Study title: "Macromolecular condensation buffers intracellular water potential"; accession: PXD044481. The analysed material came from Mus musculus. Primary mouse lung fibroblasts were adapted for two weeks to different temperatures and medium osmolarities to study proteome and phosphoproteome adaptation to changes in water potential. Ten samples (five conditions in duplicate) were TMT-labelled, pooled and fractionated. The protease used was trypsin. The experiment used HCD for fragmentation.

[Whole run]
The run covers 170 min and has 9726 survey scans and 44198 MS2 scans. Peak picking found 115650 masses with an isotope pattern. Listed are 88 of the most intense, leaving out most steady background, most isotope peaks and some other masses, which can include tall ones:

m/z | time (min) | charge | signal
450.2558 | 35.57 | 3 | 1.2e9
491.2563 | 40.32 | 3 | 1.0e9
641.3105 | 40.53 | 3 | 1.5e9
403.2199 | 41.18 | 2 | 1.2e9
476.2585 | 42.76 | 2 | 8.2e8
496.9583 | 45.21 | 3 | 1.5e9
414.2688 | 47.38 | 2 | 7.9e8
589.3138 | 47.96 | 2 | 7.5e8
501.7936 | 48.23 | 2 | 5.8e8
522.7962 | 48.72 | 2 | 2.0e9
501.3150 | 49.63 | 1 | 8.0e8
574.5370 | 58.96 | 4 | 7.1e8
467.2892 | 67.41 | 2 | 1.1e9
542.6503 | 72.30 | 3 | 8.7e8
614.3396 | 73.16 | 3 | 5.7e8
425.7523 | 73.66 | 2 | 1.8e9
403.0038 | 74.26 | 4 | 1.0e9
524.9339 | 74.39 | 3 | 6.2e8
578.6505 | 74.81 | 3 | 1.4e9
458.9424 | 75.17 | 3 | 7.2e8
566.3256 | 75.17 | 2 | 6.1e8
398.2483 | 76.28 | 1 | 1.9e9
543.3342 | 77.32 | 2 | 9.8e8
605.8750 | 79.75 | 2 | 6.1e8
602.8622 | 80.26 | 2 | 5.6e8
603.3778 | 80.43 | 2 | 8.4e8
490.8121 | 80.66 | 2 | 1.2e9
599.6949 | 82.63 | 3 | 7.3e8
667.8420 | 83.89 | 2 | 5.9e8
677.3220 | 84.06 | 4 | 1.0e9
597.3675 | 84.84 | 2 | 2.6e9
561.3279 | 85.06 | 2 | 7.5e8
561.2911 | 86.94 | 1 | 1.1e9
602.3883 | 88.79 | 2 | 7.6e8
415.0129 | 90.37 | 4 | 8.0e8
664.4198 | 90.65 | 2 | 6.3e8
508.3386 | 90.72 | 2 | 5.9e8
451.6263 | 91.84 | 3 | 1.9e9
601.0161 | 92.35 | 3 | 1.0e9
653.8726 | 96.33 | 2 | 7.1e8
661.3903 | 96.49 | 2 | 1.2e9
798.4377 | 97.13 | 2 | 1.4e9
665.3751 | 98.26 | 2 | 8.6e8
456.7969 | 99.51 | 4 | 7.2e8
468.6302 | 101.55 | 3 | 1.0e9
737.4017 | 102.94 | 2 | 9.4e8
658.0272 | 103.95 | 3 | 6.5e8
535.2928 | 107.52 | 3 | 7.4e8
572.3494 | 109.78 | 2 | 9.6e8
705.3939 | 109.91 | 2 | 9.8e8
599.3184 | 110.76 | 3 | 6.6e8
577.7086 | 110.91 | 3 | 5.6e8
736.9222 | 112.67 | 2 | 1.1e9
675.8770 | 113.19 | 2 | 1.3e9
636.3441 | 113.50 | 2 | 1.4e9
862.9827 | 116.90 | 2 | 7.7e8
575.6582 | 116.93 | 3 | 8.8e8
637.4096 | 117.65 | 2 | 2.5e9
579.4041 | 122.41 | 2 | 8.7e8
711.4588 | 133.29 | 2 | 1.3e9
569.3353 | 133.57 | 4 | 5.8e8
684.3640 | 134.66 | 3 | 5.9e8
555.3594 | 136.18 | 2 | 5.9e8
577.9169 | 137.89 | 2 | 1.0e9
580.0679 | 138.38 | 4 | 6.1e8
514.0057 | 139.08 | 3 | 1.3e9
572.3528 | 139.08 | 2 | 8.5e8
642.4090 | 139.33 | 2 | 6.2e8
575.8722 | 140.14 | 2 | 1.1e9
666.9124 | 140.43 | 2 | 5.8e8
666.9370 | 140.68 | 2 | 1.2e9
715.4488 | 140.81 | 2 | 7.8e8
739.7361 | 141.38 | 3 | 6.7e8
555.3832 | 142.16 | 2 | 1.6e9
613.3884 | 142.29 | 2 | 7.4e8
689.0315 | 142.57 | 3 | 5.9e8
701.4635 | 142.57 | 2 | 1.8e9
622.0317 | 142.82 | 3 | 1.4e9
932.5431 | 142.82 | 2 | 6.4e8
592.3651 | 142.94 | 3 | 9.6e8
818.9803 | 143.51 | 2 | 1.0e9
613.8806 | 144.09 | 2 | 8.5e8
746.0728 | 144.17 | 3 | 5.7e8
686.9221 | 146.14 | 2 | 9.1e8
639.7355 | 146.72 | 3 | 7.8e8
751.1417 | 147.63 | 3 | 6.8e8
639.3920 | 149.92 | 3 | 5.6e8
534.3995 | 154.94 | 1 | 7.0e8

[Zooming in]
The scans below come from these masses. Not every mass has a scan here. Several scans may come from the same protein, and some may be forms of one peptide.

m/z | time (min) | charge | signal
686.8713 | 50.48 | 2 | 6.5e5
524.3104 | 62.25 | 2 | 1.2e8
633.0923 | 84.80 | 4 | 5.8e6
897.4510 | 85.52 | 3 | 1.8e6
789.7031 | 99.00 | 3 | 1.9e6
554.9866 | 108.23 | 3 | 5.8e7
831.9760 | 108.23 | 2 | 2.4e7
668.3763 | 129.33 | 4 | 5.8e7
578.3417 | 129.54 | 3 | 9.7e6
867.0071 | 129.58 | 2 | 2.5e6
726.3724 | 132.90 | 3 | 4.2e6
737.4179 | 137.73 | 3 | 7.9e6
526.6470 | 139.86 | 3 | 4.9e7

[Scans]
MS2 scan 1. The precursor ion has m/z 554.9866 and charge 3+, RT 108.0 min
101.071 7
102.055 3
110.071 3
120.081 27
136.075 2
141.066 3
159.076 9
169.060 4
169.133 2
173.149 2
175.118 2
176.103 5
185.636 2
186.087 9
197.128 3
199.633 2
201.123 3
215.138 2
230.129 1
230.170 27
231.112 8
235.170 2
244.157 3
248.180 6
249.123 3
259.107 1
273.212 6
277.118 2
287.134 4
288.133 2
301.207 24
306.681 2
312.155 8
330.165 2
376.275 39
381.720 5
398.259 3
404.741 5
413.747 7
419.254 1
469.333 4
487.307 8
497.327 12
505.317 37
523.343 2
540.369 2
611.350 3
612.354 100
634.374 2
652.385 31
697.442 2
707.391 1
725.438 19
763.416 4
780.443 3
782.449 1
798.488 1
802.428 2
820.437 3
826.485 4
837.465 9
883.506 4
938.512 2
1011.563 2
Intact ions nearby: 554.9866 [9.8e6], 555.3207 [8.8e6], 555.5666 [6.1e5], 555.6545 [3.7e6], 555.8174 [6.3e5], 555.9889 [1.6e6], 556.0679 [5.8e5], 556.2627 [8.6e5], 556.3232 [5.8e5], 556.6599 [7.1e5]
Putative peptide: (+229.16)-APVDITGQFEK(+229.16), 0.99
Source protein: Cysteine--tRNA ligase, cytoplasmic (Cars1, Q9ER72)
Ion assignments:
101.071: Q immonium
102.055: E immonium
120.081: F immonium
141.066: int(TG-H2O)
159.076: int(TG)
169.133: int(PV-CO)
186.087: int(GQ)
197.128: int(PV)
215.138: int(IT)
230.170: tag ion
244.157: y2-H2O 2+
249.123: int(FE-CO)
259.107: int(FE-H2O)
273.212: a1
277.118: int(FE)
287.134: int(TGQ)
301.207: b1
312.155: int(PVD)
330.165: int(DIT)
376.275: y1
381.720: y4-H2O 2+
398.259: b2
469.333: a3
487.307: y2-H2O
497.327: b3
505.317: y2
612.354: b4
634.374: y3-H2O
652.385: y3
697.442: a5
725.438: b5
763.416: y4-NH3
780.443: y4
798.488: a6
820.437: y5-NH3
826.485: b6
837.465: y5
883.506: b7
938.512: y6
1011.563: b8

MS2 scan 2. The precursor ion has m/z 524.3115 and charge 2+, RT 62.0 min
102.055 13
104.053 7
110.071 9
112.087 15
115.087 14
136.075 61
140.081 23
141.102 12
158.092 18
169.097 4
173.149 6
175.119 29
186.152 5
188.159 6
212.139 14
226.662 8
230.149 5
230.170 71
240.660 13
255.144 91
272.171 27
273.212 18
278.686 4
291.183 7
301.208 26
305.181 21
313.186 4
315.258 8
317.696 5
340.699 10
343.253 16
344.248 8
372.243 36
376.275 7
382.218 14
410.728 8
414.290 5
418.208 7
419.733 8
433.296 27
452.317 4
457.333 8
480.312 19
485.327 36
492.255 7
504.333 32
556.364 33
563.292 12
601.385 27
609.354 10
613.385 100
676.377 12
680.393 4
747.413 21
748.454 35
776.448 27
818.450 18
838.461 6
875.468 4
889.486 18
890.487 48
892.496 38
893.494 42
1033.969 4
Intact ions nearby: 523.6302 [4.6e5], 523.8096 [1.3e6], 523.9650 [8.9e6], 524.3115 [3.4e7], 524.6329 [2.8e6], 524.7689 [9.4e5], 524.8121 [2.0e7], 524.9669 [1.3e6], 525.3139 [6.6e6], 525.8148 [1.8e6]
Putative peptide: (+229.16)-AALAGYPR, 0.99
Source protein: Platelet-activating factor acetylhydrolase IB subunit alpha1 (Pafah1b3, Q61205)
Ion assignments:
112.087: R-NH3 immonium
136.075: Y immonium
158.092: y1-NH3
175.119: y1
230.170: tag ion
255.144: y2-NH3
272.171: y2
273.212: a1
301.208: b1
313.186: int(ALAG)
344.248: a2
372.243: b2
418.208: y3-NH3
457.333: a3
485.327: b3
492.255: y4
556.364: b4
563.292: y5
613.385: b5
676.377: y6
747.413: y7
748.454: a6
776.448: b6
Likely interfering peptide: (+229.16)-IHEATGMPAGK(+229.16), charge 3, m/z 523.96; its peaks: y1 376.275, y2 433.296, b2 480.312, y3 504.333, y4 601.385, b3 609.354, b4 680.393, b6 838.461

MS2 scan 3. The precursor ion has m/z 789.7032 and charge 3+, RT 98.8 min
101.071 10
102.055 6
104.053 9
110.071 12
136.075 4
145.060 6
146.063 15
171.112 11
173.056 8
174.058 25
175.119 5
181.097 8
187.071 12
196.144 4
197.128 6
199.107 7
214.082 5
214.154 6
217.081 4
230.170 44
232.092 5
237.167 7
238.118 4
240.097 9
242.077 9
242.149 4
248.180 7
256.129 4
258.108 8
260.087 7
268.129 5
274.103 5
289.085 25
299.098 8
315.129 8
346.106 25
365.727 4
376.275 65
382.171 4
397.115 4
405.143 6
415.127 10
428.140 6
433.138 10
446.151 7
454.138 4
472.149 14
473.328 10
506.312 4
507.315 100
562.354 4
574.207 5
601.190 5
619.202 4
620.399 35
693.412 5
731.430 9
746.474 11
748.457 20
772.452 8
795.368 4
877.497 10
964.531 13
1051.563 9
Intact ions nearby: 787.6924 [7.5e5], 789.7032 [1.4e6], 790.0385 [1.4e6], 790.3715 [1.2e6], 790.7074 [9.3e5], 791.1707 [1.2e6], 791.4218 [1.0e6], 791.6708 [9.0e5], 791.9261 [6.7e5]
Putative peptide: (+42.01)-MDGSGEQLGSGGPTSSEQIMK(+229.16), 0.99
Source protein: Apoptosis regulator BAX (Bax, Q07813)
Ion assignments:
101.071: Q immonium
102.055: E immonium
104.053: M immonium
145.060: int(GS)
146.063: a1
171.112: int(LG)
173.056: int(DG)
174.058: b1
181.097: int(PT-H2O)
187.071: int(GE)
199.107: int(PT)
214.154: int(QL-CO)
217.081: int(SE)
230.170: tag ion
238.118: int(GPT-H2O)
240.097: int(EQ-H2O)
242.077: int(DGS-H2O)
242.149: int(QL)
256.129: int(GPT)
258.108: int(EQ)
260.087: int(DGS)
274.103: int(SGE)
289.085: b2
315.129: int(GEQ)
346.106: b3
376.275: y1
405.143: a4
415.127: b4-H2O
433.138: b4
472.149: b5-H2O
507.315: y2
601.190: b6-H2O
619.202: b6
620.399: y3
731.430: y4-NH3
748.457: y4
877.497: y5
964.531: y6
1051.563: y7

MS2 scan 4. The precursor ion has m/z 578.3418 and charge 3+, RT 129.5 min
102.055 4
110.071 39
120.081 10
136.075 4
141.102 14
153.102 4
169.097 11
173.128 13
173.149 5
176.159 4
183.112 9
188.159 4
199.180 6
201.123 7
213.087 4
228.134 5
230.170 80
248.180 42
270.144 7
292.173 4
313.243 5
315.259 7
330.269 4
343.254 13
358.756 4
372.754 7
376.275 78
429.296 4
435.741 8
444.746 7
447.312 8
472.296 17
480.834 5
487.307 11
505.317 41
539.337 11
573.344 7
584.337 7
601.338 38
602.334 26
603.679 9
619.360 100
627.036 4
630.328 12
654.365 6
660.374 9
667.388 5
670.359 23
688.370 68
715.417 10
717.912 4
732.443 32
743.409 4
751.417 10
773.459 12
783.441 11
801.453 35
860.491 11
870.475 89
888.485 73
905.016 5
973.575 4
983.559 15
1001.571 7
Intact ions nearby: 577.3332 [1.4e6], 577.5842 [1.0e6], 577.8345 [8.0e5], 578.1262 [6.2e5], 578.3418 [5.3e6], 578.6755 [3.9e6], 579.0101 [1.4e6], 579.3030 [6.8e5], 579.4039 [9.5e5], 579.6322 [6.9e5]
Putative peptide: (+229.16)-LEESLSIINEK(+229.16), 0.99
Source protein: Protein phosphatase 1 regulatory subunit 21 (Ppp1r21, Q3TDD9)
Ion assignments:
102.055: E immonium
173.128: int(SL-CO)
183.112: int(SL-H2O)
201.123: int(SL)
228.134: int(IN)
230.170: tag ion
315.259: a1
343.254: b1
376.275: y1
472.296: b2
487.307: y2-H2O
505.317: y2
573.344: a3
601.338: b3
602.334: y3-NH3
619.360: y3
660.374: a4
670.359: b4-H2O
688.370: b4
715.417: y4-NH3
732.443: y4
773.459: a5
783.441: b5-H2O
801.453: b5
860.491: a6
870.475: b6-H2O
888.485: b6
973.575: a7
983.559: b7-H2O
1001.571: b7

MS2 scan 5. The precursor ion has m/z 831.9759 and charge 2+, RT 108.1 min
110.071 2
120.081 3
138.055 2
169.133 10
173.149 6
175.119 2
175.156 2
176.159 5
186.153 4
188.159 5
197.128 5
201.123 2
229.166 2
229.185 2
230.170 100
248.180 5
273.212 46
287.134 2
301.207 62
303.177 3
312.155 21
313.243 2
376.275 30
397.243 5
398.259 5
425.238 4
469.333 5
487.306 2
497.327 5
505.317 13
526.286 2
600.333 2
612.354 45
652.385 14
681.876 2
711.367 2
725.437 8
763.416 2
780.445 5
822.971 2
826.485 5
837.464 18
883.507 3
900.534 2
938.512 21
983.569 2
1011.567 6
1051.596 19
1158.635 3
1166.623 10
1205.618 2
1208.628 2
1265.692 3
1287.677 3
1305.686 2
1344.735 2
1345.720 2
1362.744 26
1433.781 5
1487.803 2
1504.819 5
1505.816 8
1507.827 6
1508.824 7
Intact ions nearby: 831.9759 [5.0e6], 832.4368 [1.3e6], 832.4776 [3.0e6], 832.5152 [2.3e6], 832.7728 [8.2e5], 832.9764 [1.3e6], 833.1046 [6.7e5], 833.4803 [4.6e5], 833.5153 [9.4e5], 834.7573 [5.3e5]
Same neutral mass as scan 1, in a different charge state and at about the same time. The peaks in common include scan 1's b7, b8, y1, y2, y3, y4, y5 and y6.
Putative peptide: (+229.16)-APVDITGQFEK(+229.16), 0.99
Source protein: Cysteine--tRNA ligase, cytoplasmic (Cars1, Q9ER72)
Ion assignments:
120.081: F immonium
169.133: int(PV-CO)
197.128: int(PV)
230.170: tag ion
273.212: a1
287.134: int(TGQ)
301.207: b1
312.155: int(PVD)
376.275: y1
398.259: b2
425.238: int(PVDI)
469.333: a3
487.306: y2-H2O
497.327: b3
505.317: y2
526.286: int(PVDIT)
612.354: b4
652.385: y3
681.876: y10 2+
725.437: b5
763.416: y4-NH3
780.445: y4
822.971: prec-H2O 2+
826.485: b6
837.464: y5
883.507: b7
938.512: y6
983.569: a8
1011.567: b8
1051.596: y7
1158.635: b9
1166.623: y8
1265.692: y9
1287.677: b10
1344.735: y10-H2O
1345.720: y10-NH3
1362.744: y10

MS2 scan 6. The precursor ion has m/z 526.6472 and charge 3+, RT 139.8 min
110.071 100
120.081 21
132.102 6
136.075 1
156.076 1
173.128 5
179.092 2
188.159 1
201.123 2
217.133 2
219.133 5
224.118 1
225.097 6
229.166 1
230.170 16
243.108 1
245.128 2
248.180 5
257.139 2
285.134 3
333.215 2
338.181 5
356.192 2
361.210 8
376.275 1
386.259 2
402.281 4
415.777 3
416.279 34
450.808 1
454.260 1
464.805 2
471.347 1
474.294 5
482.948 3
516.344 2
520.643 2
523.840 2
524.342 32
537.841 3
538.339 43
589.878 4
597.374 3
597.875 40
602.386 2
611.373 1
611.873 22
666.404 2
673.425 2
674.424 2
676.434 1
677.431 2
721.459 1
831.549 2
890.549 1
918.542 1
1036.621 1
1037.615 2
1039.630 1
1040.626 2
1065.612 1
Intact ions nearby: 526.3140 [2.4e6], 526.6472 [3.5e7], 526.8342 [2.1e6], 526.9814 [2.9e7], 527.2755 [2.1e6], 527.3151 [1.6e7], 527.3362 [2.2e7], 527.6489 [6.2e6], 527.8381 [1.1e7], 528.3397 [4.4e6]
Putative peptide: (+229.16)-MIK(+229.16)PFFHSL, 0.99
Source protein: Thioredoxin (Txn, P10639)
Ion assignments:
110.071: H immonium
120.081: F immonium
132.102: y1
201.123: y2-H2O
217.133: int(PF-CO)
219.133: y2
225.097: int(HS)
230.170: tag ion
245.128: int(PF)
257.139: int(FH-CO)
285.134: int(FH)
333.215: a1
338.181: y3-H2O
356.192: y3
361.210: b1
416.279: b3 2+
464.805: b4 2+
471.347: int(IK(+229.16))
474.294: b2
520.643: prec-H2O 3+
538.339: b5 2+
602.386: int(K(+229.16)PF)
611.873: b6 2+
831.549: b3

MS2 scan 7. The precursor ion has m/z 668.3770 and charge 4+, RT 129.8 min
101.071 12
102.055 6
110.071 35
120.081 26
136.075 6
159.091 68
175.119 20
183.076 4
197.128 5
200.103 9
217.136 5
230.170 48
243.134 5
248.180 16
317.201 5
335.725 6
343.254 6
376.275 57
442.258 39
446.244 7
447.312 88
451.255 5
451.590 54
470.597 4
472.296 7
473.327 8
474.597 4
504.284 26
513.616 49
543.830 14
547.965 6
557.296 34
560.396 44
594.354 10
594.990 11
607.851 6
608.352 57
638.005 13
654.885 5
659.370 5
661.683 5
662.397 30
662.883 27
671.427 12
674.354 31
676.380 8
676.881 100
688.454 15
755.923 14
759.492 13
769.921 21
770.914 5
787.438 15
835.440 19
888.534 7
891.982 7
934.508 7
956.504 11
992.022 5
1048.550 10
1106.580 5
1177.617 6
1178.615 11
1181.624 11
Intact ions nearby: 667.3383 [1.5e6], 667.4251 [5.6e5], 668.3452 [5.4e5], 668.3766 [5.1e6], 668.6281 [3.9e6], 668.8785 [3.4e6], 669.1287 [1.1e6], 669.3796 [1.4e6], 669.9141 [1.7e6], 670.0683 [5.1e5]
Putative peptide: (+229.16)-LEQEK(+229.16)EHWMLEAQLAK(+229.16), 0.99
Source protein: Protein phosphatase 1 regulatory subunit 21 (Ppp1r21, Q3TDD9)
Ion assignments:
101.071: Q immonium
102.055: E immonium
110.071: H immonium
159.091: W immonium
200.103: int(AQ)
230.170: tag ion
243.134: int(LE)
343.254: b1
376.275: y1
447.312: y2
451.590: b7 3+
472.296: b2
513.616: b8 3+
543.830: b5 2+
557.296: b9 3+
560.396: y3
594.990: b10 3+
608.352: b6 2+
638.005: b11 3+
661.683: b12 3+
671.427: y4-NH3
676.881: b7 2+
688.454: y4
759.492: y5
769.921: b8 2+
835.440: b9 2+
888.534: y6
891.982: b10 2+
956.504: b11 2+
992.022: b12 2+

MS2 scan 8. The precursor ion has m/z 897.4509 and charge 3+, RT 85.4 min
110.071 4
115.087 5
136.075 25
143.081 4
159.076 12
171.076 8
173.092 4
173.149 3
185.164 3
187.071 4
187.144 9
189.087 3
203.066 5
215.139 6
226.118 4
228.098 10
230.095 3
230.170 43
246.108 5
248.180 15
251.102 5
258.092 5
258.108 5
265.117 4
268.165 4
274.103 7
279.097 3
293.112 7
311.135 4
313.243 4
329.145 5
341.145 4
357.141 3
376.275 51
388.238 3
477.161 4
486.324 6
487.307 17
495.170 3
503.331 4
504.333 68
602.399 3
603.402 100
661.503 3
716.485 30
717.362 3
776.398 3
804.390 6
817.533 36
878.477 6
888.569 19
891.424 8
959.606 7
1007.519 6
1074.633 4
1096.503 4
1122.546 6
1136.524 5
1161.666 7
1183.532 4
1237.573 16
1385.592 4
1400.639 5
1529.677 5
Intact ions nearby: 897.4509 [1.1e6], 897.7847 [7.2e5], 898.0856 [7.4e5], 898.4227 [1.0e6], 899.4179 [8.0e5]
Putative peptide: TGSTSSK(+229.16)EDDYESDAATIVQK(+229.16), 0.99
Source protein: E3 ubiquitin-protein ligase UBR4 (Ubr4, A2AN08)
Ion assignments:
115.087: int(AA-CO)
136.075: Y immonium
143.081: int(AA)
159.076: b2
171.076: int(ST-H2O)
173.092: int(AT)
187.071: int(DA)
187.144: int(TI-CO)
189.087: int(ST)
203.066: int(SD)
215.139: int(TI)
228.098: b3-H2O
230.170: tag ion
246.108: b3
251.102: int(DY-CO)
258.108: int(DAA)
265.117: int(YE-CO)
274.103: int(SDA)
279.097: int(DY)
293.112: int(YE)
329.145: b4-H2O
376.275: y1
486.324: y2-H2O
487.307: y2-NH3
495.170: int(DYES)
504.333: y2
603.402: y3
716.485: y4
717.362: int(K(+229.16)EDD)
817.533: y5
878.477: b7
888.569: y6
959.606: y7
1007.519: b8
1074.633: y8
1122.546: b9
1161.666: y9
1237.573: b10
1400.639: b11
1529.677: b12

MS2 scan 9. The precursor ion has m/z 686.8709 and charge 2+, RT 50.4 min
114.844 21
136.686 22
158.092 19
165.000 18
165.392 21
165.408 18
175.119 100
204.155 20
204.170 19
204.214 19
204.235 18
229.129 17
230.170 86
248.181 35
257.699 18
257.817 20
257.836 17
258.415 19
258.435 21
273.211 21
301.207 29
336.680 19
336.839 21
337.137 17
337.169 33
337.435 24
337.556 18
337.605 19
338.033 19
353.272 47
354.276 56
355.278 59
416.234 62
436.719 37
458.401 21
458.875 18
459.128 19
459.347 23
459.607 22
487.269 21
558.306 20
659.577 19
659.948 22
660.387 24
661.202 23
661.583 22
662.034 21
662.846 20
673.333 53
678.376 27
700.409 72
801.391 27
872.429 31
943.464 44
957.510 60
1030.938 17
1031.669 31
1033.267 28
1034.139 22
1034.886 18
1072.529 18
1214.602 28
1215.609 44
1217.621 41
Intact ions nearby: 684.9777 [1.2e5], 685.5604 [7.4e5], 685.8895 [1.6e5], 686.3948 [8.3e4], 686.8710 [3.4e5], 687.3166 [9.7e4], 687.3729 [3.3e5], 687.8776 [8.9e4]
Putative peptide: (+229.16)-ADAADQAALAAR, 0.99
Source protein: Junctophilin-1 (Jph1, Q9ET80)
Ion assignments:
158.092: y1-NH3
175.119: y1
229.129: y2-NH3
230.170: tag ion
273.211: a1
301.207: b1
416.234: b2
487.269: b3
558.306: b4
673.333: b5
700.409: y7
801.391: b6
872.429: b7
943.464: b8
957.510: y10
1072.529: y11

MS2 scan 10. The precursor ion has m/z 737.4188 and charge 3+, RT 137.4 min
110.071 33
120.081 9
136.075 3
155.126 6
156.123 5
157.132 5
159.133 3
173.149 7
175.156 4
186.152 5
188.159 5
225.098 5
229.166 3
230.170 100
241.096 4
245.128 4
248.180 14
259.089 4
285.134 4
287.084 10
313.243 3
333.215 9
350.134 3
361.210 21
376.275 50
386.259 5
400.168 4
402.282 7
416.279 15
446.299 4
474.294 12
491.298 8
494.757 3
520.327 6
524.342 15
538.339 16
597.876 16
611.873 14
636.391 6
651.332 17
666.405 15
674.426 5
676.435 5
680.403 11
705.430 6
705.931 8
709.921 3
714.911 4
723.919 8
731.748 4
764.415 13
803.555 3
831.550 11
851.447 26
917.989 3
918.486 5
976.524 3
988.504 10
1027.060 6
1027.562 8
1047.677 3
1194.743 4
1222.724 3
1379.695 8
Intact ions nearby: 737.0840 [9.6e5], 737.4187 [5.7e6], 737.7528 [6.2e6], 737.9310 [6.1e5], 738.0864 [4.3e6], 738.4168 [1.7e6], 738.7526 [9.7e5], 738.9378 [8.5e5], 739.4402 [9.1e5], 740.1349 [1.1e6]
Against scan 6, this peptide measures about 632.31 Da heavier. Recurring here: scan 6's b1, b2, b3, b3 2+, b5 2+ and b6 2+. Moved by the same mass: that scan's y1 to 764.415 (y4 here), y2 to 851.447 (y5 here), y3 to 988.504 (y6 here).
Putative peptide: (+229.16)-MIK(+229.16)PFFHSLC(+57.02)DK(+229.16), 0.99
Source protein: Thioredoxin (Txn, P10639)
Ion assignments:
110.071: H immonium
120.081: F immonium
225.098: int(HS)
230.170: tag ion
245.128: int(PF)
285.134: int(FH)
333.215: a1
361.210: b1
376.275: y1
416.279: b3 2+
446.299: a2
474.294: b2
491.298: y2
494.757: y6 2+
538.339: b5 2+
611.873: b6 2+
651.332: y3
680.403: b7 2+
714.911: b8-H2O 2+
723.919: b8 2+
731.748: prec-NH3 3+
764.415: y4
803.555: a3
831.550: b3
851.447: y5
917.989: b11 2+
918.486: b11 2+ isotope
988.504: y6
1379.695: y9

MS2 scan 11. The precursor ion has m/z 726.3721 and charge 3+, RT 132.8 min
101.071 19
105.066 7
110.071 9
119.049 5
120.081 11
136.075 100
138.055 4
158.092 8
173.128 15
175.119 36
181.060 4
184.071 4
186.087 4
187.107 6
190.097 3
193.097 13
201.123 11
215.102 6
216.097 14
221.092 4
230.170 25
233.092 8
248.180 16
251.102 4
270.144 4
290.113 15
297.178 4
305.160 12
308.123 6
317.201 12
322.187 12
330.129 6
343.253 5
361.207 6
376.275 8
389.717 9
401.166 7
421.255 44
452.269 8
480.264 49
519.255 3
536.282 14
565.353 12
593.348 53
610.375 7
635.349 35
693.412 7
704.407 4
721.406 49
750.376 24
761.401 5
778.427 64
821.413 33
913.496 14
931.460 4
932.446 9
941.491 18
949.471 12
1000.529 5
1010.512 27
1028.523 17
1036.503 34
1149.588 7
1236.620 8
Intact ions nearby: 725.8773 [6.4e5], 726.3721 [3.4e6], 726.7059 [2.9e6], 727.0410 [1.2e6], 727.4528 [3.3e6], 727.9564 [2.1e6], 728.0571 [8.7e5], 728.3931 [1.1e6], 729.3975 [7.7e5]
Putative peptide: (+229.16)-SYIQGYSLSQADVDVFR, 0.99
Source protein: Cysteine--tRNA ligase, cytoplasmic (Cars1, Q9ER72)
Ion assignments:
101.071: Q immonium
120.081: F immonium
136.075: Y immonium
158.092: y1-NH3
173.128: int(SL-CO)
175.119: y1
186.087: int(QG)
187.107: int(DV-CO)
193.097: int(GY-CO)
201.123: int(SL)
215.102: int(DV)
216.097: int(SQ)
221.092: int(GY)
230.170: tag ion
233.092: int(YS-H2O)
251.102: int(YS)
290.113: int(GYS-H2O)
305.160: y2-NH3
308.123: int(GYS)
317.201: b1
322.187: y2
330.129: int(DVD)
401.166: int(ADVD)
421.255: y3
452.269: a2
480.264: b2
519.255: y4-NH3
536.282: y4
565.353: a3
593.348: b3
635.349: y5
693.412: a4
721.406: b4
750.376: y6
761.401: b5-NH3
778.427: b5
821.413: y7
913.496: a6
931.460: y8-H2O
932.446: y8-NH3
941.491: b6
949.471: y8
1000.529: a7
1010.512: b7-H2O
1028.523: b7
1036.503: y9
1149.588: y10
1236.620: y11

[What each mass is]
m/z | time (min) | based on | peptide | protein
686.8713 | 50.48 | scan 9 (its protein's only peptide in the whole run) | (+229.16)-ADAADQAALAAR | Jph1 (rests on one peptide)
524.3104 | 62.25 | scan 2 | (+229.16)-AALAGYPR | Pafah1b3
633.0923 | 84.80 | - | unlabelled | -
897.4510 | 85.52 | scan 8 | TGSTSSK(+229.16)EDDYESDAATIVQK(+229.16) | Ubr4
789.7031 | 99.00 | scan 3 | (+42.01)-MDGSGEQLGSGGPTSSEQIMK(+229.16) | Bax
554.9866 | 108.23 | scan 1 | (+229.16)-APVDITGQFEK(+229.16) | Cars1
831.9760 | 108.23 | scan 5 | (+229.16)-APVDITGQFEK(+229.16) | Cars1
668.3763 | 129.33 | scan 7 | (+229.16)-LEQEK(+229.16)EHWMLEAQLAK(+229.16) | Ppp1r21
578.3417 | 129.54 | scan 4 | (+229.16)-LEESLSIINEK(+229.16) | Ppp1r21
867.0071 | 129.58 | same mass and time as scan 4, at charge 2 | (+229.16)-LEESLSIINEK(+229.16) | Ppp1r21
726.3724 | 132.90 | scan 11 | (+229.16)-SYIQGYSLSQADVDVFR | Cars1
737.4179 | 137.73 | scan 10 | (+229.16)-MIK(+229.16)PFFHSLC(+57.02)DK(+229.16) | Txn
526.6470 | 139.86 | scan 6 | (+229.16)-MIK(+229.16)PFFHSL | Txn

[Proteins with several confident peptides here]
- Scans 1, 5 and 11: 2 peptides of Cysteine--tRNA ligase, cytoplasmic (Cars1, Q9ER72). These scans cover residues 36-52 and 555-565 of its 831 residues.
- Scans 4 and 7: 2 peptides of Protein phosphatase 1 regulatory subunit 21 (Ppp1r21, Q3TDD9). These scans cover residues 215-225 and 575-590 of its 780 residues.
- Scans 6 and 10: 2 peptides of Thioredoxin (Txn, P10639). These scans cover residues 37-48 of its 105 residues.